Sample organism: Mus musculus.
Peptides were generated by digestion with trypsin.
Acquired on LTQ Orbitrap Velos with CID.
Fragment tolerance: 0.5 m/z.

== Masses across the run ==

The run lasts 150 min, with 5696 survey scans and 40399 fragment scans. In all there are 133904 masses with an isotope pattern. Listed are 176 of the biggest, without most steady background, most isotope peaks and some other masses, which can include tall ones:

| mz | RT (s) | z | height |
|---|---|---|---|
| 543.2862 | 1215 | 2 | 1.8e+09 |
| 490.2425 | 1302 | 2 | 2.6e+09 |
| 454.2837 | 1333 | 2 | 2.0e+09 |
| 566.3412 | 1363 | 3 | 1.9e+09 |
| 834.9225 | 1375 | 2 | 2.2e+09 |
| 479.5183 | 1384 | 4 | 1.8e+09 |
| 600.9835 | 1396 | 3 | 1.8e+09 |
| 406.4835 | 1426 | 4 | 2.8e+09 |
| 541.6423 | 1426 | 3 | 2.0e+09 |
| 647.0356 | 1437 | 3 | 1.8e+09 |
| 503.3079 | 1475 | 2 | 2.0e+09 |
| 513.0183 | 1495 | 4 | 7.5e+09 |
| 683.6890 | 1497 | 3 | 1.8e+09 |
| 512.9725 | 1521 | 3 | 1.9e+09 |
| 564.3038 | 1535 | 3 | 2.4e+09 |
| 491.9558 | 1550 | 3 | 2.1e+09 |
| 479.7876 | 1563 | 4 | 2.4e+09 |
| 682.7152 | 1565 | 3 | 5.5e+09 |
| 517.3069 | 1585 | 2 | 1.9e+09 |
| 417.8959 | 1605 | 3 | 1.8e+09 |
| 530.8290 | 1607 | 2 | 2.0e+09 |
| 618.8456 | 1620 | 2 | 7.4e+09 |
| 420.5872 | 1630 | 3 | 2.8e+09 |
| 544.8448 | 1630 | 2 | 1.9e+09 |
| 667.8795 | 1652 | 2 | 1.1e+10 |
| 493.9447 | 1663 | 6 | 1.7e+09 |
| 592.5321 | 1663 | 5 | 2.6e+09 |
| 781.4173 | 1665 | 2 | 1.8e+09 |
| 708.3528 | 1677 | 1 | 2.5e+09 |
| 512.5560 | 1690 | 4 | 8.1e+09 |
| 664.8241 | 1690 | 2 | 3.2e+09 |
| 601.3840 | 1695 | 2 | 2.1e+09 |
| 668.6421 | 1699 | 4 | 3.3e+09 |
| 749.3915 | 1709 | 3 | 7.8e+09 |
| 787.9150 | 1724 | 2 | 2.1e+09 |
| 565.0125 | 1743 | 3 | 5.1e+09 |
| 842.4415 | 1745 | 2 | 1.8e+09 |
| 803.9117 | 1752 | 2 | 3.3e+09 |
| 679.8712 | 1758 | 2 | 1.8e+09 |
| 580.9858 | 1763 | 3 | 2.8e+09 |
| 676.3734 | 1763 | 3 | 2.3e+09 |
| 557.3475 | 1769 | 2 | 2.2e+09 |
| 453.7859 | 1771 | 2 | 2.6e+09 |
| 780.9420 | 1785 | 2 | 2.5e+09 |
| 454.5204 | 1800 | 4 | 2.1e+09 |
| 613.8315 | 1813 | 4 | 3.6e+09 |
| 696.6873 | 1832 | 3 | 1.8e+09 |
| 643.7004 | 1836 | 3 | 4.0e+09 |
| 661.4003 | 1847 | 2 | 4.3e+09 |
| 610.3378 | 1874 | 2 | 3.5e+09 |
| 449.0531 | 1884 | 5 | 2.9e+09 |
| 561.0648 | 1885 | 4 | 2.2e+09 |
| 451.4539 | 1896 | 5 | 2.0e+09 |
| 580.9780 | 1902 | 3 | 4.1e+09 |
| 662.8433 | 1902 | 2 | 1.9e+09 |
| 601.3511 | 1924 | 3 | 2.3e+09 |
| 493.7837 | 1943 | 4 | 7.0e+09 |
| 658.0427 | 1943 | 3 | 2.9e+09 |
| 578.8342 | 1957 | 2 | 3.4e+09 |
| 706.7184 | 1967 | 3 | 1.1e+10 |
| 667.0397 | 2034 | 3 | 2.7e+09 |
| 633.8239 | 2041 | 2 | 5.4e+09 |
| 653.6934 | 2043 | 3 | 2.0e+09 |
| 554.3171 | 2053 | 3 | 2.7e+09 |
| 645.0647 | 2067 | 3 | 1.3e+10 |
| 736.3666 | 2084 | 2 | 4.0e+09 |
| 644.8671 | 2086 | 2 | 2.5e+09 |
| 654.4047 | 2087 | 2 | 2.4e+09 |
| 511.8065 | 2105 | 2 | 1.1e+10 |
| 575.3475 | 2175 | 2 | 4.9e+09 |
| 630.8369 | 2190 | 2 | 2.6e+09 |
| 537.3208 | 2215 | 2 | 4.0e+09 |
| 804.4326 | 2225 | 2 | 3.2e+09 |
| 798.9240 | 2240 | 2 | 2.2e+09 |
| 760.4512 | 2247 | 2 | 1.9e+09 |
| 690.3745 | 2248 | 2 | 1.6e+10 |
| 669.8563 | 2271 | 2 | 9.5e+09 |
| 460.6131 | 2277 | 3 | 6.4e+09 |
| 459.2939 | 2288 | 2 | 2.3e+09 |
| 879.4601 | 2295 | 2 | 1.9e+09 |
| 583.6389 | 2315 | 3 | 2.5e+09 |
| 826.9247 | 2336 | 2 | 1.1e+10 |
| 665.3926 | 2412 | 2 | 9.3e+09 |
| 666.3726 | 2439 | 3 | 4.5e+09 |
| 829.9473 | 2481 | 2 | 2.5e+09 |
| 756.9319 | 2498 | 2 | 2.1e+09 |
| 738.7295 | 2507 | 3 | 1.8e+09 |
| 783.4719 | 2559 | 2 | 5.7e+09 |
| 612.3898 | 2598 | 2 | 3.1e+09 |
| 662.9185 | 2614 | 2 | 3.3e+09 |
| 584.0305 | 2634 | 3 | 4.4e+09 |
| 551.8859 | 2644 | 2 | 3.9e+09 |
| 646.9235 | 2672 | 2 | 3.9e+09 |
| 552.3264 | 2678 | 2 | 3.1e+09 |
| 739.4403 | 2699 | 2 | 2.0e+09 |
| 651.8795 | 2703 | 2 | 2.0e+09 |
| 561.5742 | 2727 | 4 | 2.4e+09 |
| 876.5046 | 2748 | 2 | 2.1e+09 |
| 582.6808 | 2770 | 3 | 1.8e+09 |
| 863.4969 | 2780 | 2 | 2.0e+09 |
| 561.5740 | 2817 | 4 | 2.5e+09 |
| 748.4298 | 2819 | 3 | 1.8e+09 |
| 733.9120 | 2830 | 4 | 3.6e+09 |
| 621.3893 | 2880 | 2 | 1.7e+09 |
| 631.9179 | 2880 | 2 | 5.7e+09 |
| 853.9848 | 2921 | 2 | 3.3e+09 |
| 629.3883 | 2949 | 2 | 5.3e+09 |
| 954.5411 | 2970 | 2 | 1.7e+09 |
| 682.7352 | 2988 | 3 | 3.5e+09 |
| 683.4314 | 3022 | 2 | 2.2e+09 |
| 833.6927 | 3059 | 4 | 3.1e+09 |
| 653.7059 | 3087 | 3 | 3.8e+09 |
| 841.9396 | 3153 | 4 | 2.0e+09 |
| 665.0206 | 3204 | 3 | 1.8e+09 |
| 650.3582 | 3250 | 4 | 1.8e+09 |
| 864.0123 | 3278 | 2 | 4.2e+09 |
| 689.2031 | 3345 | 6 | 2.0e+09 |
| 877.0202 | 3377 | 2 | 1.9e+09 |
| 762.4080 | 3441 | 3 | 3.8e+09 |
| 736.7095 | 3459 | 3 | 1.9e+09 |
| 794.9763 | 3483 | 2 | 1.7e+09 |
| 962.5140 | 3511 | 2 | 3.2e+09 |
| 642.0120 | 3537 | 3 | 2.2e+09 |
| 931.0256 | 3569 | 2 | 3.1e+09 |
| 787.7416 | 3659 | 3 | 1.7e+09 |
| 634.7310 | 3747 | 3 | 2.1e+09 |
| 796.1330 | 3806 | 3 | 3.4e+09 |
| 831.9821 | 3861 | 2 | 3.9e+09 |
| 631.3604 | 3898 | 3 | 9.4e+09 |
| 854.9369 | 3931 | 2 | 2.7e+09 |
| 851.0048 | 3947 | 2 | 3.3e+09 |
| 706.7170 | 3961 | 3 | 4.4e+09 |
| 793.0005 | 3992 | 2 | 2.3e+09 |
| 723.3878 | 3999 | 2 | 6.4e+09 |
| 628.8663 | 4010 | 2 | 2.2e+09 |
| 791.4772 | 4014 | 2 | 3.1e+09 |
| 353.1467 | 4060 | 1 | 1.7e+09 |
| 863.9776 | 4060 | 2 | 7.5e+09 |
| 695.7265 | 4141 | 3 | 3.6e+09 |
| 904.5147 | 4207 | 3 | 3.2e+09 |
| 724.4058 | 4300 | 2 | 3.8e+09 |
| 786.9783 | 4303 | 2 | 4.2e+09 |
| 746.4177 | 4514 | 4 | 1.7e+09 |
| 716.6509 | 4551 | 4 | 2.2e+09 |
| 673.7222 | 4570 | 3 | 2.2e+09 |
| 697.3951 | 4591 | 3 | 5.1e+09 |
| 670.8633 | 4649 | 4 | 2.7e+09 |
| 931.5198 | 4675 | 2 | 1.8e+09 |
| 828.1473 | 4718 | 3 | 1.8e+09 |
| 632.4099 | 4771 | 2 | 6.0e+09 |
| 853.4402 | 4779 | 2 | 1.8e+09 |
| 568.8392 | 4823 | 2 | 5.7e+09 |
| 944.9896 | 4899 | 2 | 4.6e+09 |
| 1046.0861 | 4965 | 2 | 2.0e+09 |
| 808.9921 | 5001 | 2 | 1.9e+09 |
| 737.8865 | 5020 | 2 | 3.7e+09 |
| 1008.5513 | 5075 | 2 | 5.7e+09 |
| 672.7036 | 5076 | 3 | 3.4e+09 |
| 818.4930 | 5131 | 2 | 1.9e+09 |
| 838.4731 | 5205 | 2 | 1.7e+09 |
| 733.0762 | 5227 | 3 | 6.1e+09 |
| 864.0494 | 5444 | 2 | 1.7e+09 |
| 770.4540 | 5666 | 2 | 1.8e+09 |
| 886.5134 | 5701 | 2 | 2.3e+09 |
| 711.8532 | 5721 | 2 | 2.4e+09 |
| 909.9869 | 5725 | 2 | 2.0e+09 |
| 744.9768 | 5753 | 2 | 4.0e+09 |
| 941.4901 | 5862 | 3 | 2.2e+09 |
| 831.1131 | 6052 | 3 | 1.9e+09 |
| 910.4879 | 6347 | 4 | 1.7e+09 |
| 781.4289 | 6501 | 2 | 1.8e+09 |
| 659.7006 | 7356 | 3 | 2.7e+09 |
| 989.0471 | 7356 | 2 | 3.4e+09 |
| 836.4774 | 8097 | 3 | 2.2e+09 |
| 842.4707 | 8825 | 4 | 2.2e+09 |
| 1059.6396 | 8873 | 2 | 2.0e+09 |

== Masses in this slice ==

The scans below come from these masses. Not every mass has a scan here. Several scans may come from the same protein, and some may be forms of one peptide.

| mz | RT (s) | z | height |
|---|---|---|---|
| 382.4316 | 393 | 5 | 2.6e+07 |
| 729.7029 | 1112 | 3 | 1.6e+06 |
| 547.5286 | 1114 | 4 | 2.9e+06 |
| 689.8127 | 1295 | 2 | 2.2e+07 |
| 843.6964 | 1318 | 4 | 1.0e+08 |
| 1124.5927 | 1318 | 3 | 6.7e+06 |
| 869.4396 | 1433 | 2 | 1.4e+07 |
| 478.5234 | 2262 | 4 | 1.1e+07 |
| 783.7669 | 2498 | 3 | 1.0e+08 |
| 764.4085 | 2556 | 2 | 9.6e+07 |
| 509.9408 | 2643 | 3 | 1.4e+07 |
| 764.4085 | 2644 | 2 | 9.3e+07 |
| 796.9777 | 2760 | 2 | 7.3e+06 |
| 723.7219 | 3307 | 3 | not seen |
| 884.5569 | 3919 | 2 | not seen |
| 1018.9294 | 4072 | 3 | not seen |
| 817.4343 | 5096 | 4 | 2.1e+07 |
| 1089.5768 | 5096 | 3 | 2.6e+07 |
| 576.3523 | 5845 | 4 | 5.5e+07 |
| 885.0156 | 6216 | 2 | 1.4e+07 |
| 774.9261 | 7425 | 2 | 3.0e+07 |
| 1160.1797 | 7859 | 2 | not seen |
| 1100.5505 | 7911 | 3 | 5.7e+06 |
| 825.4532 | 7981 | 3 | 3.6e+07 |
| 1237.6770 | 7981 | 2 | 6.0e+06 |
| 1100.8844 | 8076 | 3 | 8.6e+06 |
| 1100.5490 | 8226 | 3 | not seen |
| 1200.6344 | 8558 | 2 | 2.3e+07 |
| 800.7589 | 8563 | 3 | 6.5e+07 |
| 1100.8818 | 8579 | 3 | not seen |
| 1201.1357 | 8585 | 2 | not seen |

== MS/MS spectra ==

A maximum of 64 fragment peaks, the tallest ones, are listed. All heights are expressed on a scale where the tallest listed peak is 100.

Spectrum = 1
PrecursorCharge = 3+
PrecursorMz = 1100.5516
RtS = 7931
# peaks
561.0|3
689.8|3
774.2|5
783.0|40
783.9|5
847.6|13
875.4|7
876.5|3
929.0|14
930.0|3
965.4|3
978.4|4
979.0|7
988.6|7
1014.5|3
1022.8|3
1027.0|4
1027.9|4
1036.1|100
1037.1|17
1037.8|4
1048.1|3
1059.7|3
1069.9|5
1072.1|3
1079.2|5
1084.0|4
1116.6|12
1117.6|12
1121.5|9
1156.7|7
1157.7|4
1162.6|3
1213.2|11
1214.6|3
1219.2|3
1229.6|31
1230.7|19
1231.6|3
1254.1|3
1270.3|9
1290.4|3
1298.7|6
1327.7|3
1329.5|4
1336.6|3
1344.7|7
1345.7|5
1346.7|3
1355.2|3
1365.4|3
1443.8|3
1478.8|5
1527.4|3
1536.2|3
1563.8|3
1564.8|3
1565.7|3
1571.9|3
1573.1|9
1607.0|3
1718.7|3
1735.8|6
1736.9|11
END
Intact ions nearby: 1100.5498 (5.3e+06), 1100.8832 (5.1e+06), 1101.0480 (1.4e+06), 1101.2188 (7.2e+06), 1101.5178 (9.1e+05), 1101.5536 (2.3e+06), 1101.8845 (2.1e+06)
Matched peaks: 875.4 y8, 988.6 y9, 1059.7 y10, 1116.6 y11, 1229.6 y12, 1344.7 y13, 1443.8 y14, 1607.0 y15, 1735.8 y16, 1219.2 y22^2+, 1478.8 y26^2+, 689.8 b9^2+, 783.0 b11^2+, 847.6 b12^2+, 929.0 b13^2+, 978.4 b14^2+, 1036.1 b15^2+, 1121.5 b17^2+, 1213.2 b19^2+, 1270.3 b20^2+, 1298.7 b21^2+, 1355.2 b22^2+, 876.5 y8 iso1, 1230.7 y12 iso1, 1345.7 y13 iso1
Peptide matches:
* [+229.1629]-NC[+125.0477]GSFTREEADEYVDIGALNGIFVLGR, 99%

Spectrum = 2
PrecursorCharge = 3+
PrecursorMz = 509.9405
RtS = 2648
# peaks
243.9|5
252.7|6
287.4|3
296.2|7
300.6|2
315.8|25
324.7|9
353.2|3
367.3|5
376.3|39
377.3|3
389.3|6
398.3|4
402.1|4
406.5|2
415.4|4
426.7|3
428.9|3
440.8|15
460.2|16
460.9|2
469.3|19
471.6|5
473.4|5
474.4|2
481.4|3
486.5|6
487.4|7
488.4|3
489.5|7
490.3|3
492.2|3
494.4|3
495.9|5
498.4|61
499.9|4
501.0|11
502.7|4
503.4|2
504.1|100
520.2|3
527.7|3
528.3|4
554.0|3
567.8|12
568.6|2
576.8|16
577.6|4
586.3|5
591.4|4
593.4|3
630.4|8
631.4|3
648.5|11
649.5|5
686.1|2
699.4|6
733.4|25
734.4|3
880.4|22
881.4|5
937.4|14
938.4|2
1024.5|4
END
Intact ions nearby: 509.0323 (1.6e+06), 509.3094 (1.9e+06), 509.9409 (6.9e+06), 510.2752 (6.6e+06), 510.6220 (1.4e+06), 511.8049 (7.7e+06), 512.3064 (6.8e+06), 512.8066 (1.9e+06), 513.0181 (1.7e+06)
Matched peaks: 376.3 y1, 591.4 y3, 648.5 y4, 324.7 y4^2+, 398.3 y5^2+, 733.4 b3, 880.4 b4, 440.8 b4^2+, 937.4 b5, 469.3 b5^2+, 1024.5 b6, 315.8 y4-18^2+, 460.2 b5-18^2+, 567.8 b7-18^2+, 576.8 b7^2+ or y7-18^2+, 504.1 prec-18^3+, 377.3 y1 iso1, 649.5 y4 iso1, 734.4 b3 iso1, 881.4 b4 iso1, 938.4 b5 iso1
Peptide matches:
* [+229.1629]-QC[+125.0477]FFGSQK[+229.1629], 99%

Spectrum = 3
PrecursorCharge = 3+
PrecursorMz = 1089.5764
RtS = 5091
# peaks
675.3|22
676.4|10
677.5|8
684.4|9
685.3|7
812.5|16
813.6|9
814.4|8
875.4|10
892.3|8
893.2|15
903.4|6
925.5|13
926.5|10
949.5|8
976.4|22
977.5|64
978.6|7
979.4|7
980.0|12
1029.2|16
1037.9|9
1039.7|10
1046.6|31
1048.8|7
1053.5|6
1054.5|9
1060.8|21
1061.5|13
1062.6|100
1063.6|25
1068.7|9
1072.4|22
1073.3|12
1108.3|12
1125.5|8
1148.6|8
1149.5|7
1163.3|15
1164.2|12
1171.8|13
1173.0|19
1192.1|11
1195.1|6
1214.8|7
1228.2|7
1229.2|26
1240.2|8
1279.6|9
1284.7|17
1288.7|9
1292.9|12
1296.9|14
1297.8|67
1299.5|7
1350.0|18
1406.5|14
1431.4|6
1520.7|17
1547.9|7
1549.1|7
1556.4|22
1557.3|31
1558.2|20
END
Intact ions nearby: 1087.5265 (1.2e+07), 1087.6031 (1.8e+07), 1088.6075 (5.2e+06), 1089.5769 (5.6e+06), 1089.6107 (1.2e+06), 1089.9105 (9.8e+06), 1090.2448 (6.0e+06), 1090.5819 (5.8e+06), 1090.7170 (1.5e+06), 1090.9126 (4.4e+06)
Matched peaks: 675.3 y3, 903.4 y5, 1061.5 y7, 1148.6 y8, 892.3 y11^2+, 1072.4 y15^2+, 1171.8 y17^2+, 1228.2 y18^2+, 684.4 b3, 812.5 b4, 925.5 b5, 1053.5 b6, 1296.9 b19^2+, 676.4 y3 iso1, 813.6 b4 iso1, 926.5 b5 iso1
Peptide matches:
* [+229.1629]-C[+125.0477]LLQIQASSGENK[+229.1629]YSGTLDC[+125.0477]AK[+229.1629], 99%

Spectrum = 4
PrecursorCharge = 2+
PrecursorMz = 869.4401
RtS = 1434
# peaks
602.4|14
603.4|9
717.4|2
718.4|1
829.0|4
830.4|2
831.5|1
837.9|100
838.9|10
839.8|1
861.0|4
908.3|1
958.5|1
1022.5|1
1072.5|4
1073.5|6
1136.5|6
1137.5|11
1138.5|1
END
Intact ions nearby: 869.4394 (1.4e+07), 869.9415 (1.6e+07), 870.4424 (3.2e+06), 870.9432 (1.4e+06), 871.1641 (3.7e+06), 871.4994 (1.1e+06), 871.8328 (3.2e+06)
Matched peaks: 602.4 y5, 717.4 y6, 1073.5 y9, 1136.5 b9
Peptide matches:
* [+229.1629]-SGGM[+15.9949]SNELN[+0.9840]NIISR, 85%
* another sequence or form, 15%

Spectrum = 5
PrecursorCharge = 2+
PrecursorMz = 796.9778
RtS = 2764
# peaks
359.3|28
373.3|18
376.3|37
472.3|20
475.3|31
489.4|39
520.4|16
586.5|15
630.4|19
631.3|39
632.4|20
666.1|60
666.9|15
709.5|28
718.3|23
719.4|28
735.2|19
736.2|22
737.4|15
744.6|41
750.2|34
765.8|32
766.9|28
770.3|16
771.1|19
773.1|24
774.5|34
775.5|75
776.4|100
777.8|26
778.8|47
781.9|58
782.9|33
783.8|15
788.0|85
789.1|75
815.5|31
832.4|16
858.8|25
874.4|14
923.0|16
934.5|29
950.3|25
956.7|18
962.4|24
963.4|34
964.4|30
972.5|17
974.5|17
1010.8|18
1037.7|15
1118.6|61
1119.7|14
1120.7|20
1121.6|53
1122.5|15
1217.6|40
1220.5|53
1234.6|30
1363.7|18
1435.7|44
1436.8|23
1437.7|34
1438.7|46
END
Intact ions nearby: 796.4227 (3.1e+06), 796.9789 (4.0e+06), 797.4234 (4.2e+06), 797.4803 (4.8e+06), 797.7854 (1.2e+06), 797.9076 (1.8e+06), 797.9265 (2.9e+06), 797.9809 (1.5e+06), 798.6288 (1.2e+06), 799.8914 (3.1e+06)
Matched peaks: 376.3 y1, 475.3 y2, 631.3 y4, 963.4 y7, 1121.6 y9, 1234.6 y10, 472.3 b2, 630.4 b4, 815.5 b6, 962.4 b7, 1118.6 b9, 1217.6 b10, 359.3 b1 or y1-17, 788.0 prec-18^2+, 632.4 y4 iso1, 1119.7 b9 iso1, 1122.5 y9 iso1
Peptide matches:
* [+229.1629]-ELGTGQFGVVK[+229.1629], 99%

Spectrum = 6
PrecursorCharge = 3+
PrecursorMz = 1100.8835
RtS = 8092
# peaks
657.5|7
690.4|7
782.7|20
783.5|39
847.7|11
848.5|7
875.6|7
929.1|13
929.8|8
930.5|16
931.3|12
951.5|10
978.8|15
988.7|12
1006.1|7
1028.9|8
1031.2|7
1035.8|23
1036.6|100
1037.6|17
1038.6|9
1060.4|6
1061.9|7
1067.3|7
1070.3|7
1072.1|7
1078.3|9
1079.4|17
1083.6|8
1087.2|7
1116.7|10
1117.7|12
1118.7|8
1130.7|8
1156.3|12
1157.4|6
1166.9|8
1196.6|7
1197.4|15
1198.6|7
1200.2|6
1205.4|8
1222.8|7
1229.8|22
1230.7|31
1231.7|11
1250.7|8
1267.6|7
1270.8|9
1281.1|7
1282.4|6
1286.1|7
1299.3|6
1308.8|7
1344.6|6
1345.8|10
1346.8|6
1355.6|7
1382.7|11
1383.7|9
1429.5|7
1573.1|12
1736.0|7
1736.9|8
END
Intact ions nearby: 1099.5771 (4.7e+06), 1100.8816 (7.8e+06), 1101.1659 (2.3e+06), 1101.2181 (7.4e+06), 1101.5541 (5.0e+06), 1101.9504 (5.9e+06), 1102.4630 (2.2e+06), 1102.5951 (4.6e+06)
Against scan 1, the neutral mass is about 1.00 Da heavier. Shared peaks include scan 1's b14^2+, b15^2+, y8, y9, y11, y12, y13 and y16.
Matched peaks: 875.6 y8, 988.7 y9, 1116.7 y11, 1229.8 y12, 1344.6 y13, 1736.0 y16, 1250.7 b8, 690.4 b9^2+, 783.5 b11^2+, 978.8 b14^2+, 1036.6 b15^2+, 1270.8 b20^2+, 1299.3 b21^2+, 1429.5 b23^2+, 1736.9 y16 iso1
Peptide matches:
* [+229.1629]-N[+0.9840]C[+125.0477]GSFTREEADEYVDIGALNGIFVLGR, 65%
* [+229.1629]-NC[+125.0477]GSFTREEADEYVDIGALNGIFVLGR picked at isotope +1, 15%
* [+229.1629]-NC[+125.0477]GSFTREEADEYVDIGALN[+0.9840]GIFVLGR, 5%

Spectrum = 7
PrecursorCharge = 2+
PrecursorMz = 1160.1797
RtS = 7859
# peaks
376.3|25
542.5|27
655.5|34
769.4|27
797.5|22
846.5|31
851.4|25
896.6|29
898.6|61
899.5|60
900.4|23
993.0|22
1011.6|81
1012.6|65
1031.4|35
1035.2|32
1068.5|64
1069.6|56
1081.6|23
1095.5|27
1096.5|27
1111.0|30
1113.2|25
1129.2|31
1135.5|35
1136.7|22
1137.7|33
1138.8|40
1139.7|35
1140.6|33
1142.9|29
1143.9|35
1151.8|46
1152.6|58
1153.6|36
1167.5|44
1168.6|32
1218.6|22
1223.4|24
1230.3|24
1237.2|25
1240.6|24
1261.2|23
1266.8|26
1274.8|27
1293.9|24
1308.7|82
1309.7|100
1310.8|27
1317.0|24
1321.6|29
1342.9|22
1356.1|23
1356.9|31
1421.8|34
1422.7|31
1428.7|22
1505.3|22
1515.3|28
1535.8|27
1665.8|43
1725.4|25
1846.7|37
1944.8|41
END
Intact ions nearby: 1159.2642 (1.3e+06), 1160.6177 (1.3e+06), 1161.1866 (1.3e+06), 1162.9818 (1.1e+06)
Matched peaks: 376.3 y1, 851.4 y5, 1095.5 y7, 1152.6 y8, 1308.7 y10, 1421.8 y11, 542.5 b3, 655.5 b4, 769.4 b5, 898.6 b6, 1011.6 b7, 1068.5 b8, 1167.5 b9, 1321.6 b11, 1665.8 b14-18, 1012.6 b7 iso1, 1153.6 y8 iso1, 1168.6 b9 iso1, 1422.7 y11 iso1
Peptide matches:
* [+229.1629]-IQAINEIGVGPFSQFIK[+229.1629], 99%

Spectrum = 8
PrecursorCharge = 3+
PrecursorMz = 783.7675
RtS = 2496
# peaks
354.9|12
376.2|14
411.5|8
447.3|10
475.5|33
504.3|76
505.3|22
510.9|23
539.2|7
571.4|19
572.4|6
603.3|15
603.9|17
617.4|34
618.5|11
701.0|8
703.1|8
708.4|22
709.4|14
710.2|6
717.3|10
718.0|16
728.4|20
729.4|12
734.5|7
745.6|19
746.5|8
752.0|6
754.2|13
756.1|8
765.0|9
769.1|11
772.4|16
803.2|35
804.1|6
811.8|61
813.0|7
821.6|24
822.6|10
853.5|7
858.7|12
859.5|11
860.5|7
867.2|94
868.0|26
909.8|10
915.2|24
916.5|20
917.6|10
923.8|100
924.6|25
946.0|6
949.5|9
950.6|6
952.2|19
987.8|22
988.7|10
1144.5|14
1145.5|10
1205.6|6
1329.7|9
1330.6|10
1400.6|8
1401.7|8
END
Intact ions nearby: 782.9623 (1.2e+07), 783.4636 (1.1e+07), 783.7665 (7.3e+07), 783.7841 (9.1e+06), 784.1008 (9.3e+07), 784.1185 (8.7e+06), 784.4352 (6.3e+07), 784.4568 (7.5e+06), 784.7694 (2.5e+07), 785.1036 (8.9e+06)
Matched peaks: 376.2 y1, 447.3 y2, 504.3 y3, 617.4 y4, 745.6 y5, 859.5 y6, 1144.5 y8, 1329.7 y10, 1400.6 y11, 701.0 y11^2+, 765.0 y12^2+, 571.4 b3, 708.4 b4, 354.9 b4^2+, 411.5 b5^2+, 949.5 b6, 475.5 b6^2+, 510.9 b7^2+, 539.2 b8^2+, 1205.6 b9, 603.3 b9^2+, 717.3 b10^2+, 803.2 b12^2+, 867.2 b13^2+, 923.8 b14^2+, 952.2 b15^2+, 987.8 b16^2+, 728.4 y5-17, 756.1 y12-18^2+, 821.6 y13^2+ or b5, 505.3 y3 iso1, 572.4 b3 iso1, 618.5 y4 iso1, 729.4 y5-17 iso1, 746.5 y5 iso1, 860.5 y6 iso1, 950.6 b6 iso1, 1145.5 y8 iso1, 1401.7 y11 iso1
Peptide matches:
* [+229.1629]-EIVHIQAGQC[+125.0477]GNQIGAK[+229.1629], 50%
* [+229.1629]-EIVHLQAGQC[+125.0477]GNQIGAK[+229.1629], 50%

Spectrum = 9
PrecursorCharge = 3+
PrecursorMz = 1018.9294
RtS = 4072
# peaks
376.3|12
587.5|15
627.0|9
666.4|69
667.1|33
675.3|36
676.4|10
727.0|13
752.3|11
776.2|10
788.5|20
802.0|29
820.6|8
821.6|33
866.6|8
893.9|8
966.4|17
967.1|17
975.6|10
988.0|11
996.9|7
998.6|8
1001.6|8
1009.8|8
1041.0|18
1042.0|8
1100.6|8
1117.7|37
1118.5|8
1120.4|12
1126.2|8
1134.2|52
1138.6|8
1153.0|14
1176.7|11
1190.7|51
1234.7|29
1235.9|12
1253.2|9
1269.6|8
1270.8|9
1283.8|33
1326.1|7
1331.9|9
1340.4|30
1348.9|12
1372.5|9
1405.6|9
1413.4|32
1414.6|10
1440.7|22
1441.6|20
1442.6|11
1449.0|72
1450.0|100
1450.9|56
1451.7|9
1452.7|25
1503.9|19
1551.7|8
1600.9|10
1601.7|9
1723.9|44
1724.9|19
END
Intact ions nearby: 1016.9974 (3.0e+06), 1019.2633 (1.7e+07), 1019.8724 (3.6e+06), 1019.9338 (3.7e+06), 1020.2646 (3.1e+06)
Matched peaks: 376.3 y1, 675.3 y3, 788.5 y4, 1331.9 y6, 666.4 y6^2+, 1503.9 y8, 752.3 y8^2+, 802.0 y9^2+, 866.6 y10^2+, 1117.7 y15^2+, 1153.0 y16^2+, 587.5 b1, 821.6 b3, 975.6 b5, 1138.6 b6, 627.0 b7^2+, 1452.7 b9, 727.0 b9^2+, 1551.7 b10, 1723.9 b12, 1134.2 b14^2+, 1190.7 b15^2+, 1283.8 b16^2+, 1340.4 b17^2+, 1041.0 b13^2+ or y13^2+, 1234.7 y17^2+ or b7-18, 676.4 y3 iso1, 1724.9 b12 iso1
Peptide matches:
* [+229.1629]-K[+229.1629]YAPGYNAEVGDK[+229.1629]WIWLK[+229.1629], 99%

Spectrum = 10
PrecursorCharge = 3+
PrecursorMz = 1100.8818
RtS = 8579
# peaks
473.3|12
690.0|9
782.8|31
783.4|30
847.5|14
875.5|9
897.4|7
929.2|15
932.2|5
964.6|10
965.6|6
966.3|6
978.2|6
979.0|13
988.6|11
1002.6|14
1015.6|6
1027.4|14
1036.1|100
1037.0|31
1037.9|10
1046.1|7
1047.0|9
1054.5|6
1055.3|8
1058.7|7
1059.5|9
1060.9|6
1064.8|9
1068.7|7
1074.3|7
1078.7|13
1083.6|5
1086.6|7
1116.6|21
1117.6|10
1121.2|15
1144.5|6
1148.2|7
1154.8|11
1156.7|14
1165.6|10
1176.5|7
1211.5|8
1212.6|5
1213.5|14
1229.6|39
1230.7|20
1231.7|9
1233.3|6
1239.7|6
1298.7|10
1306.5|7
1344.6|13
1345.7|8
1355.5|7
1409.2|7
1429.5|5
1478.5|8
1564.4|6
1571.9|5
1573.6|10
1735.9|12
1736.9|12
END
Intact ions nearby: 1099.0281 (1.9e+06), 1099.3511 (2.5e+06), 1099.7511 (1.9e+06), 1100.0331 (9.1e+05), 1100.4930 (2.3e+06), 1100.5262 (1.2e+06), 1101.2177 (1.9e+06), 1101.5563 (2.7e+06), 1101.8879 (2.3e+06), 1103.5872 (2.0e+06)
Matched peaks: 875.5 y8, 988.6 y9, 1059.5 y10, 1116.6 y11, 1229.6 y12, 1344.6 y13, 1735.9 y16, 964.6 b6, 690.0 b9^2+, 782.8 b11^2+, 847.5 b12^2+, 929.2 b13^2+, 1036.1 b15^2+, 1121.2 b17^2+, 1156.7 b18^2+, 1213.5 b19^2+, 1298.7 b21^2+, 1211.5 y12-18, 1083.6 b16-18^2+, 1027.4 b15-17^2+ or b15-18^2+, 965.6 b6 iso1, 1117.6 y11 iso1, 1230.7 y12 iso1, 1345.7 y13 iso1, 1736.9 y16 iso1
Peptide matches:
* [+229.1629]-NC[+125.0477]GSFTREEADEYVDIGALNGIFVLGR picked at isotope +1, 75%
* [+229.1629]-N[+0.9840]C[+125.0477]GSFTREEADEYVDIGALNGIFVLGR, 10%
* another sequence or form, 15%

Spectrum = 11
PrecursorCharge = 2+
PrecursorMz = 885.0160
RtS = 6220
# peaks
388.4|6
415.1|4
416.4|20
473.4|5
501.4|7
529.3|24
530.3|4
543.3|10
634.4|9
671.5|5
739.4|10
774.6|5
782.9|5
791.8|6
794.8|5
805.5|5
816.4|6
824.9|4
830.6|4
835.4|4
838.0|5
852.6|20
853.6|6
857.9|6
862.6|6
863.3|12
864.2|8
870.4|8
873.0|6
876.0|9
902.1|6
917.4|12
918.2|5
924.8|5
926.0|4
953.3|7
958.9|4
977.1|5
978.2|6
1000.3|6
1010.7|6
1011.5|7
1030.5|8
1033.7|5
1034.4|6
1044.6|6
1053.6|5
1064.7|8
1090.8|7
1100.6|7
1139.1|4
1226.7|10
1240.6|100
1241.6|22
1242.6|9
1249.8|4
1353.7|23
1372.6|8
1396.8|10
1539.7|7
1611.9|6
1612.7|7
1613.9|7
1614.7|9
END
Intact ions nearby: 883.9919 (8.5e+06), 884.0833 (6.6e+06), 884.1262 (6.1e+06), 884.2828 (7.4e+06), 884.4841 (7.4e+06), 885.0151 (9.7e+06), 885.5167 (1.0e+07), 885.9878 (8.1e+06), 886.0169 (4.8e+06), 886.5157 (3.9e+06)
Matched peaks: 543.3 y5, 816.4 y8, 917.4 y9, 1030.5 y10, 1240.6 y12, 1353.7 y13, 416.4 b1, 529.3 b2, 739.4 b4, 852.6 b5, 1010.7 b7, 1226.7 b9, 1396.8 b11, 388.4 a1, 501.4 a2, 876.0 prec-18^2+, 530.3 b2 iso1, 853.6 b5 iso1, 1241.6 y12 iso1
Peptide matches:
* [+229.1629]-WLPLITGSEGLPTR, 99%

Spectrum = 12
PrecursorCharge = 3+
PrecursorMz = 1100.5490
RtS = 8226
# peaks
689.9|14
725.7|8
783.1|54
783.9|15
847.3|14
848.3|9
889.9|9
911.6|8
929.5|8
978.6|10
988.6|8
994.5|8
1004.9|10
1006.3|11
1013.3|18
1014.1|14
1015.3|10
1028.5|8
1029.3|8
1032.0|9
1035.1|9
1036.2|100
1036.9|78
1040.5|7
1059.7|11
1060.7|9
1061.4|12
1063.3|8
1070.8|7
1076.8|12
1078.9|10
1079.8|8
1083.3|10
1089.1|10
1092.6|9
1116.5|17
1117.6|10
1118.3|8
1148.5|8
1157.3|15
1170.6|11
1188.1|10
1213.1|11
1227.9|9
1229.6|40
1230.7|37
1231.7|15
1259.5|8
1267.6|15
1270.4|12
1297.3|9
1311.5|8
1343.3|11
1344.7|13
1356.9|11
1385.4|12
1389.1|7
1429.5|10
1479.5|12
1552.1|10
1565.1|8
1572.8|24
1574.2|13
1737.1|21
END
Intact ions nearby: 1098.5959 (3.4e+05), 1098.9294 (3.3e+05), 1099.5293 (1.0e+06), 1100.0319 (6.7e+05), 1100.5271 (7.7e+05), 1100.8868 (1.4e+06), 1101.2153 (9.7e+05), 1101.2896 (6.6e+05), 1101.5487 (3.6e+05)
Same precursor as scan 1, but 5 min later. Shared peaks include that scan's b15^2+, b19^2+, b20^2+, y9, y10, y11, y12 and y13.
Matched peaks: 988.6 y9, 1059.7 y10, 1116.5 y11, 1229.6 y12, 1344.7 y13, 689.9 b9^2+, 725.7 b10^2+, 783.1 b11^2+, 847.3 b12^2+, 978.6 b14^2+, 1036.2 b15^2+, 1092.6 b16^2+, 1213.1 b19^2+, 1270.4 b20^2+, 1060.7 y10 iso1, 1117.6 y11 iso1, 1230.7 y12 iso1
Peptide matches:
* [+229.1629]-NC[+125.0477]GSFTREEADEYVDIGALNGIFVLGR, 90%

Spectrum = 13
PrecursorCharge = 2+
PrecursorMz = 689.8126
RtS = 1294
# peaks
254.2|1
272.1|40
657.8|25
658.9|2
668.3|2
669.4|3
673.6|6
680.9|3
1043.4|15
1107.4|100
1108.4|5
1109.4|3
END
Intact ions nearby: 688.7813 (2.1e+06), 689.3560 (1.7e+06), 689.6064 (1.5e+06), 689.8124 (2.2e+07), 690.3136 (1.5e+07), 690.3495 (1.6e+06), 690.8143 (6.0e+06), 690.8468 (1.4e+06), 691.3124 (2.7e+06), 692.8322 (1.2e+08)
Matched peaks: 272.1 y2, 1107.4 b7, 254.2 y2-18, 668.3 y5-18, 669.4 y5-17, 680.9 prec-18^2+, 1108.4 b7 iso1
Peptide matches:
* [+229.1629]-NM[+15.9949]MAAC[+125.0477]DPR, 30%
* [+229.1629]-NMM[+15.9949]AAC[+125.0477]DPR, 30%
* another sequence or form, 40%

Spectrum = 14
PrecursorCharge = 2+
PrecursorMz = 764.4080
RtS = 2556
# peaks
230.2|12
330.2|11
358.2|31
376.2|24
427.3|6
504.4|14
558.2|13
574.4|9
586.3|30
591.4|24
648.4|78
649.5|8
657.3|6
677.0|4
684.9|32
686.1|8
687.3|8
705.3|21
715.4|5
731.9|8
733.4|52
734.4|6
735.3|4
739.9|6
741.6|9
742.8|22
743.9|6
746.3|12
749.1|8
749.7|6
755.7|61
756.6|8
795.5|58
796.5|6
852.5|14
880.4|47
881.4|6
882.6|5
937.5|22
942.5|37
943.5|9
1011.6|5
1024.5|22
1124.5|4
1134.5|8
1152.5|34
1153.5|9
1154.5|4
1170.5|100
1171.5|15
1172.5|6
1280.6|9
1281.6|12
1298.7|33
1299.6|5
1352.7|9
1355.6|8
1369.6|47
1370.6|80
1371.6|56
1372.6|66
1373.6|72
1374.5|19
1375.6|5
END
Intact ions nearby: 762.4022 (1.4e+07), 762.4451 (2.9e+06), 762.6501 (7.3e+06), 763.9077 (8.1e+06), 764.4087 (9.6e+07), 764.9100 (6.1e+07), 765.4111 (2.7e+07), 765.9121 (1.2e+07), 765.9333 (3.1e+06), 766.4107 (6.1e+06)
The same neutral mass as scan 2, at another charge, but 2 min earlier. The peaks in common include scan 2's b3, b4, b5, b6, y1, y3 and y4.
Matched peaks: 376.2 y1, 504.4 y2, 591.4 y3, 648.4 y4, 795.5 y5, 942.5 y6, 1170.5 y7, 358.2 b1, 586.3 b2, 733.4 b3, 880.4 b4, 937.5 b5, 1024.5 b6, 1152.5 b7, 574.4 y3-17, 715.4 b3-18, 1134.5 b7-18, 330.2 a1, 558.2 a2, 705.3 a3, 1124.5 a7, 755.7 prec-18^2+, 649.5 y4 iso1, 734.4 b3 iso1, 796.5 y5 iso1, 881.4 b4 iso1, 943.5 y6 iso1, 1153.5 b7 iso1, 1171.5 y7 iso1
Peptide matches:
* [+229.1629]-QC[+125.0477]FFGSQK[+229.1629], 99%

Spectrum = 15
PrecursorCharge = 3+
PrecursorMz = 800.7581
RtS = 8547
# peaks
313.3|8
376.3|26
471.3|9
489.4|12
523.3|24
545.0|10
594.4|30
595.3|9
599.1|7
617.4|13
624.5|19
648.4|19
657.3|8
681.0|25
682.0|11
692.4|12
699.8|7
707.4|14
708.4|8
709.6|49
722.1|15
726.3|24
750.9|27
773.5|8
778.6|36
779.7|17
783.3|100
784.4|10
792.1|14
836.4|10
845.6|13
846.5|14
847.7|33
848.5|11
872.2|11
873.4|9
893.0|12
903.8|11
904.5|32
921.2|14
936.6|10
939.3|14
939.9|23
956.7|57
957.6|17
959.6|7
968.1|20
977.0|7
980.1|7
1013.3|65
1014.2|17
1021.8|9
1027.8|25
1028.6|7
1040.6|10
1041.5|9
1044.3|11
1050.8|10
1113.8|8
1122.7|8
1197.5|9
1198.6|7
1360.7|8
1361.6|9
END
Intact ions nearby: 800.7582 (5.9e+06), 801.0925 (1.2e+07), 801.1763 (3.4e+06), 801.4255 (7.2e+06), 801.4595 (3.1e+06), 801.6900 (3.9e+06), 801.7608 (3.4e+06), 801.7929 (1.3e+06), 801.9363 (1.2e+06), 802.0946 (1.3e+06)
Matched peaks: 376.3 y1, 523.3 y2, 594.4 y3, 707.4 y4, 836.4 y5, 1040.6 y7, 893.0 y13^2+, 977.0 y15^2+, 1050.8 y16^2+, 624.5 b9^2+, 1360.7 b10, 681.0 b10^2+, 709.6 b11^2+, 783.3 b12^2+, 847.7 b13^2+, 903.8 b14^2+, 939.9 b15^2+, 1013.3 b16^2+, 773.5 a6, 595.3 y3 iso1, 708.4 y4 iso1, 1041.5 y7 iso1
Peptide matches:
* [+229.1629]-AFPANAAC[+125.0477]FLGFEIAM[+15.9949]K[+229.1629], 99%

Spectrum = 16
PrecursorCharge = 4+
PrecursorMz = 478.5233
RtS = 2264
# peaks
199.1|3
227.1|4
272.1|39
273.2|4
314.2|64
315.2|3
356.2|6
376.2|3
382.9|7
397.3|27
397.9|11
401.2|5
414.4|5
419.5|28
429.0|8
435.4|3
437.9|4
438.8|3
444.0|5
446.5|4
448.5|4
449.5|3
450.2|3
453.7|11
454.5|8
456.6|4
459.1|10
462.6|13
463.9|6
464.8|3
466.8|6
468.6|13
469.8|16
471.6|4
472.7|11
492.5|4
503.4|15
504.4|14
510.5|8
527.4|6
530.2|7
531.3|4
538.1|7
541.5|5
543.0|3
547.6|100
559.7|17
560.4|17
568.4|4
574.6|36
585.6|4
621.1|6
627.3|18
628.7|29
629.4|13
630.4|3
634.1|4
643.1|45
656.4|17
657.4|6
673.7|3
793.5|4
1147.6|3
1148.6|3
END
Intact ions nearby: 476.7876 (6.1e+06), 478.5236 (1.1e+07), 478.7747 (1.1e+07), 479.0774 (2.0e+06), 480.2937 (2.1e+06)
Matched peaks: 272.1 y2, 401.2 y3, 530.2 y4, 627.3 y5, 314.2 y5^2+, 503.4 y8^2+, 559.7 y9^2+, 628.7 y10^2+, 419.5 y10^3+, 462.6 y11^3+, 414.4 b2, 527.4 b3, 656.4 b4, 793.5 b5, 397.3 b5^2+, 453.7 b6^2+, 510.5 b7^2+, 1147.6 b8, 574.6 b8^2+, 643.1 b9^2+, 547.6 b12^3+, 657.4 b4 iso1
Peptide matches:
* [+229.1629]-LALEHILQHPEEPR, 99%

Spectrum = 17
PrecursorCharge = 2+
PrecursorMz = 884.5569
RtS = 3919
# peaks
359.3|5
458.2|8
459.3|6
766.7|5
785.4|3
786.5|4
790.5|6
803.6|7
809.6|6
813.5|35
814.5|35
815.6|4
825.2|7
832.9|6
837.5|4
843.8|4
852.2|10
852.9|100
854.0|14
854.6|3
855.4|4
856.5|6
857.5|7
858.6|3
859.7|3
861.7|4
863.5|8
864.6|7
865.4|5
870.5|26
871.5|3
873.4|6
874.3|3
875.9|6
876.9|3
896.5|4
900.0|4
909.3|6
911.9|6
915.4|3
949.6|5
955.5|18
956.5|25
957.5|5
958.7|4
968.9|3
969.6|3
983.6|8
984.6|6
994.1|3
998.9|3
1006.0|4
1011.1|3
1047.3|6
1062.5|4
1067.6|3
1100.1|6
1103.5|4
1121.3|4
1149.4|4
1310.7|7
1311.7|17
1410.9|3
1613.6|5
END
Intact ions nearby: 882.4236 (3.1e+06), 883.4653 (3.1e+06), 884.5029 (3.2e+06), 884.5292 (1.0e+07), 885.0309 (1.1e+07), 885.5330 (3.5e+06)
Matched peaks: nothing assigned
Peptide matches: unidentified

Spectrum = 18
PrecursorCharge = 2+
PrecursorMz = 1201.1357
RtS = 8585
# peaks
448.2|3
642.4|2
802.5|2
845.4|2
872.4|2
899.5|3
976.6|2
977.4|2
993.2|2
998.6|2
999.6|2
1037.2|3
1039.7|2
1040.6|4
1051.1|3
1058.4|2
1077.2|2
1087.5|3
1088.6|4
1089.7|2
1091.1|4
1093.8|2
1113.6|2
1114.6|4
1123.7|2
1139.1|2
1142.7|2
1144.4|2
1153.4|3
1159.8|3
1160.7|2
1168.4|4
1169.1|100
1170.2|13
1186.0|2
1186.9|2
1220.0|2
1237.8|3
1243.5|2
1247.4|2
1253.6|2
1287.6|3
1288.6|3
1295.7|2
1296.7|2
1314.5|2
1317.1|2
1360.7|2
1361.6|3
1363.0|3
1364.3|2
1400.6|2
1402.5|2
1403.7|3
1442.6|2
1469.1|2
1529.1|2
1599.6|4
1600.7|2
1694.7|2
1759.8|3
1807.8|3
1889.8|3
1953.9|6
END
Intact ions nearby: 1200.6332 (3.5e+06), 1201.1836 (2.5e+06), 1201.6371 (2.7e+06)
Matched peaks: 1040.6 y7, 1153.4 y8, 1599.6 y11, 448.2 b2, 872.4 b7, 1247.4 b9, 1360.7 b10, 1400.6 b11-17, 1600.7 y11 iso1
Peptide matches:
* [+229.1629]-AFPANAAC[+125.0477]FLGFEIAM[+15.9949]K[+229.1629] picked at isotope +1, 25%
* [+229.1629]-AFPAN[+0.9840]AAC[+125.0477]FLGFEIAM[+15.9949]K[+229.1629], 20%
* another sequence or form, 55%

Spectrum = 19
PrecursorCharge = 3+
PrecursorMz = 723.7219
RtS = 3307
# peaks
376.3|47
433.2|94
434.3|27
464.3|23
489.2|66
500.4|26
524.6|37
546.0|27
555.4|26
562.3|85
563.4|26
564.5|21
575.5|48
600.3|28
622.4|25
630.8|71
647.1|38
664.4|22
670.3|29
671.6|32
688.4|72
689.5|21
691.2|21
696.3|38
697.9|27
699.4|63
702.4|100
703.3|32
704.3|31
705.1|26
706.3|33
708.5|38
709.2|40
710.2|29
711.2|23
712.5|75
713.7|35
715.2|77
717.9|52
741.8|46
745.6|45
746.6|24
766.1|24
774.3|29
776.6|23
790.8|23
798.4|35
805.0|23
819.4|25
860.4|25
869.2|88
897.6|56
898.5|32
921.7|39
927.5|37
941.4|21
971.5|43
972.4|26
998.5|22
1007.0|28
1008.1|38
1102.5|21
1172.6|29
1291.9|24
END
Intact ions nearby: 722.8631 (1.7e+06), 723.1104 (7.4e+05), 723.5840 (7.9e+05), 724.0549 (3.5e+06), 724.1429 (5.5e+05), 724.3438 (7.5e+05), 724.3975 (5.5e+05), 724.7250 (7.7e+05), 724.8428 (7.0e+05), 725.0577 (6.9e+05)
Matched peaks: 376.3 y1, 433.2 y2, 562.3 y3, 699.4 y4, 927.5 y5, 464.3 y5^2+, 998.5 y6, 664.4 y9^2+, 741.8 y11^2+, 798.4 y12^2+, 575.5 b3, 688.4 b4, 745.6 b5, 971.5 b7, 869.2 b13^2+, 897.6 b14^2+, 555.4 y7-18^2+, 717.9 prec-18^3+, 434.3 y2 iso1, 563.4 y3 iso1, 689.5 b4 iso1, 746.6 b5 iso1, 972.4 b7 iso1
Peptide matches:
* [+229.1629]-VFVLGPEAEAC[+125.0477]HEGK[+229.1629], 99%

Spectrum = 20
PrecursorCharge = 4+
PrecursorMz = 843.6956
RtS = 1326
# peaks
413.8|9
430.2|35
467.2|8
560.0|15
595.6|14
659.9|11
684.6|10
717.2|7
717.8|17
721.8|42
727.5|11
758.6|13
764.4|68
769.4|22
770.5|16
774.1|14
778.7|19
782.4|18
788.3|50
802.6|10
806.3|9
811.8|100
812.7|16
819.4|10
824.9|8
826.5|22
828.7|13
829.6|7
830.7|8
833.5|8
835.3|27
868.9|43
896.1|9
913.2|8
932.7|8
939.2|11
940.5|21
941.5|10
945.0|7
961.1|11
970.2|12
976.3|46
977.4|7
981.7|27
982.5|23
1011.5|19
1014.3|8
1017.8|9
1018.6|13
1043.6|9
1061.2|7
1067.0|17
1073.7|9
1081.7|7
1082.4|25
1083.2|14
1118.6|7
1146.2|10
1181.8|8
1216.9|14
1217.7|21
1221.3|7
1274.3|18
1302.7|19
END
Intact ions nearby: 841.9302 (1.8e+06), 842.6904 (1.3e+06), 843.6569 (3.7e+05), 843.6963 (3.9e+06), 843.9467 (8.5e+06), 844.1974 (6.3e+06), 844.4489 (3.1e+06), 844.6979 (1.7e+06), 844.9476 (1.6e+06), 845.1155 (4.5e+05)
Matched peaks: 430.2 y4, 769.4 y7, 826.5 y8, 413.8 y8^2+, 940.5 y9, 1011.5 y10, 970.2 y16^2+, 819.4 b6, 932.7 b7, 467.2 b7^2+, 560.0 b9^2+, 595.6 b10^2+, 659.9 b11^2+, 896.1 b13^2+, 1017.8 b15^2+, 1081.7 b16^2+, 721.8 b16^3+, 764.4 b17^3+, 788.3 b18^3+, 1216.9 b19^2+, 811.8 b19^3+, 1302.7 b21^2+, 868.9 b21^3+, 981.7 b24^3+, 802.6 b6-17, 941.5 y9 iso1
Peptide matches:
* [+229.1629]-PRPAPAIGEAEDK[+229.1629]ENQQAANGPNQPSAR, 99%

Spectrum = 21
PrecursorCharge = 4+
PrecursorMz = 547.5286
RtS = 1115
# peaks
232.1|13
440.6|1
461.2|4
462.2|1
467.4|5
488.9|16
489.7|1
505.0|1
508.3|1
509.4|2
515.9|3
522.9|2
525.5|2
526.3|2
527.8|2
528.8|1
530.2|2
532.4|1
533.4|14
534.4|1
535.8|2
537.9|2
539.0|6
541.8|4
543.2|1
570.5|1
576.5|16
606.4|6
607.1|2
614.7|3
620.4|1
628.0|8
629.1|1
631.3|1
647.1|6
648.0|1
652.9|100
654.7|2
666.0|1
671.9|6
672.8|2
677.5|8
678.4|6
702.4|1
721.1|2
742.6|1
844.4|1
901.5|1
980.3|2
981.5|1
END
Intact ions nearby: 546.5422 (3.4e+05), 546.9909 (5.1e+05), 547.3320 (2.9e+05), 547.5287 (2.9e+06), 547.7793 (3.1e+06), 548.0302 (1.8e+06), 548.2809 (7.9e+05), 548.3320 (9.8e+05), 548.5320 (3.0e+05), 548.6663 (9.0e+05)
Matched peaks: 232.1 y2, 461.2 y4, 467.4 y6^2+, 606.4 y8^2+, 488.9 b6^2+, 628.0 b8^2+, 652.9 b12^3+, 515.9 y7-18^2+, 576.5 b10^3+ or y5, 462.2 y4 iso1
Peptide matches:
* [+229.1629]-DRFVNDYDK[+229.1629]DNDGR, 99%

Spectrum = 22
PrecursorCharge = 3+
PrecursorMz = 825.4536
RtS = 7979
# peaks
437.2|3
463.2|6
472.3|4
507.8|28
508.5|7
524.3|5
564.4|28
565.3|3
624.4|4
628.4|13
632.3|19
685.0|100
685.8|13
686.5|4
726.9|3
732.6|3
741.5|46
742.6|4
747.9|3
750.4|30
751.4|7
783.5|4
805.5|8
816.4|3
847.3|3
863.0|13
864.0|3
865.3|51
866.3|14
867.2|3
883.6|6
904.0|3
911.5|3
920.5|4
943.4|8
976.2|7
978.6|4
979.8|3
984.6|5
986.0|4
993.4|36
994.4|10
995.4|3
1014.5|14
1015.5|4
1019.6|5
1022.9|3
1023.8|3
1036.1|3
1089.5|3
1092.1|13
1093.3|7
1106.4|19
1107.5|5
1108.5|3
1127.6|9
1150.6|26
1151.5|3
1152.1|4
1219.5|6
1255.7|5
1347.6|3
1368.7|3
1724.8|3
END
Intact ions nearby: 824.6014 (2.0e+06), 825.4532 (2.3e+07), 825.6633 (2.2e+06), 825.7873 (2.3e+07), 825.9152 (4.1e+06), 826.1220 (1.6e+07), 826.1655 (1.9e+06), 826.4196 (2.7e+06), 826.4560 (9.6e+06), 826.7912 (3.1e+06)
Matched peaks: 437.2 y3, 524.3 y4, 750.4 y6, 865.3 y7, 993.4 y8, 1106.4 y9, 1219.5 y10, 1347.6 y11, 1036.1 y18^2+, 632.3 b4, 943.4 b7, 1014.5 b8, 507.8 b8^2+, 1127.6 b9, 564.4 b9^2+, 1255.7 b10, 628.4 b10^2+, 1368.7 b11, 685.0 b11^2+, 741.5 b12^2+, 805.5 b13^2+, 1724.8 b14, 863.0 b14^2+, 911.5 b15^2+, 1019.6 b17^2+, 1150.6 b19^2+, 847.3 y7-18, 1089.5 y9-17, 1092.1 b18-18^2+, 751.4 y6 iso1, 866.3 y7 iso1, 994.4 y8 iso1, 1015.5 b8 iso1, 1107.5 y9 iso1
Peptide matches:
* [+229.1629]-SSEVPTLALQLLQDPESYVR, 99%

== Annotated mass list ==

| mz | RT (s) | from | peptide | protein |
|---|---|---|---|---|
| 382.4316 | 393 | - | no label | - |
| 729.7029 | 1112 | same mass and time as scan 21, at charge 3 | [+229.1629]-DRFVNDYDK[+229.1629]DNDGR | Rcn2 |
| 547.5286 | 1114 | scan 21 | [+229.1629]-DRFVNDYDK[+229.1629]DNDGR | Rcn2 |
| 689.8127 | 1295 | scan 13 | [+229.1629]-NM[+15.9949]MAAC[+125.0477]DPR (only a guess) | Tubb5 (or a close relative), if the peptide is right |
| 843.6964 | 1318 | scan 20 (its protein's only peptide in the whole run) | [+229.1629]-PRPAPAIGEAEDK[+229.1629]ENQQAANGPNQPSAR | Ybx3 (rests on one peptide) |
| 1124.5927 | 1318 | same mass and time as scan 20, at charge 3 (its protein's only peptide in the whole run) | [+229.1629]-PRPAPAIGEAEDK[+229.1629]ENQQAANGPNQPSAR | Ybx3 (rests on one peptide) |
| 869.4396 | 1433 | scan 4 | [+229.1629]-SGGM[+15.9949]SNELN[+0.9840]NIISR | Acly |
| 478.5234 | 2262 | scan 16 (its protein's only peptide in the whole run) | [+229.1629]-LALEHILQHPEEPR | Lyset (rests on one peptide) |
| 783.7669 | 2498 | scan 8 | [+229.1629]-EIVHIQAGQC[+125.0477]GNQIGAK[+229.1629] (I or L uncertain) | Tubb5 (or a close relative) |
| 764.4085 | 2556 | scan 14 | [+229.1629]-QC[+125.0477]FFGSQK[+229.1629] | Fndc3b |
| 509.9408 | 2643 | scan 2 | [+229.1629]-QC[+125.0477]FFGSQK[+229.1629] | Fndc3b |
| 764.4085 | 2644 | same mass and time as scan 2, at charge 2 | [+229.1629]-QC[+125.0477]FFGSQK[+229.1629] | Fndc3b |
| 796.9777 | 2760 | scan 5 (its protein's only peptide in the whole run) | [+229.1629]-ELGTGQFGVVK[+229.1629] | Btk (rests on one peptide) |
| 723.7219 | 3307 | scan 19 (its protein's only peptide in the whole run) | [+229.1629]-VFVLGPEAEAC[+125.0477]HEGK[+229.1629] | Scaf1 (rests on one peptide) |
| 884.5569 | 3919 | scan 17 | no label | - |
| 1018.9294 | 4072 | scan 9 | [+229.1629]-K[+229.1629]YAPGYNAEVGDK[+229.1629]WIWLK[+229.1629] | Ndufa10 |
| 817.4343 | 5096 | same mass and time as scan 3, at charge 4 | [+229.1629]-C[+125.0477]LLQIQASSGENK[+229.1629]YSGTLDC[+125.0477]AK[+229.1629] | Slc25a20 |
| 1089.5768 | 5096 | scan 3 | [+229.1629]-C[+125.0477]LLQIQASSGENK[+229.1629]YSGTLDC[+125.0477]AK[+229.1629] | Slc25a20 |
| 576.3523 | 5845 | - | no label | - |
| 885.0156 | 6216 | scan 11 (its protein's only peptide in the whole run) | [+229.1629]-WLPLITGSEGLPTR | Engase (rests on one peptide) |
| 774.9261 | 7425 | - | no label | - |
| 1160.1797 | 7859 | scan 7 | [+229.1629]-IQAINEIGVGPFSQFIK[+229.1629] | Fndc3b |
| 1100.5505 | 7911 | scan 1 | [+229.1629]-NC[+125.0477]GSFTREEADEYVDIGALNGIFVLGR | Acly |
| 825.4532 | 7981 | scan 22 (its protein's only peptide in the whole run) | [+229.1629]-SSEVPTLALQLLQDPESYVR | Brat1 (rests on one peptide) |
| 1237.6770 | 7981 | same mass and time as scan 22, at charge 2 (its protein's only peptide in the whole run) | [+229.1629]-SSEVPTLALQLLQDPESYVR | Brat1 (rests on one peptide) |
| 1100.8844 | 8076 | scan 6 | [+229.1629]-N[+0.9840]C[+125.0477]GSFTREEADEYVDIGALNGIFVLGR (modification uncertain) | Acly |
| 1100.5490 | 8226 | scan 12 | [+229.1629]-NC[+125.0477]GSFTREEADEYVDIGALNGIFVLGR | Acly |
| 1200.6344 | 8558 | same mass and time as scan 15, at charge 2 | [+229.1629]-AFPANAAC[+125.0477]FLGFEIAM[+15.9949]K[+229.1629] | Slc25a20 |
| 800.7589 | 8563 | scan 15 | [+229.1629]-AFPANAAC[+125.0477]FLGFEIAM[+15.9949]K[+229.1629] | Slc25a20 |
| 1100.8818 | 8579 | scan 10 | [+229.1629]-NC[+125.0477]GSFTREEADEYVDIGALNGIFVLGR picked at isotope +1 (modification uncertain) | Acly |
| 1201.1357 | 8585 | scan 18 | [+229.1629]-AFPANAAC[+125.0477]FLGFEIAM[+15.9949]K[+229.1629] picked at isotope +1 (only a guess) | Slc25a20, if the peptide is right |

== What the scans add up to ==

- Scans 1, 4, 6, 10 and 12: 2 peptides of ATP-citrate synthase (Acly, Q91V92). These scans cover residues 653-666 and 1029-1055 of its 1091 residues.
- Scans 2, 7 and 14: 2 peptides of Fibronectin type III domain-containing protein 3B (Fndc3b, Q6NWW9). These scans cover residues 430-437 and 938-954 of its 1207 residues.
- Scans 3 and 15: 2 peptides of Mitochondrial carnitine/acylcarnitine carrier protein (Slc25a20, Q9Z2Z6). These scans cover residues 136-157 and 276-292 of its 301 residues. Scan 18 may belong here too.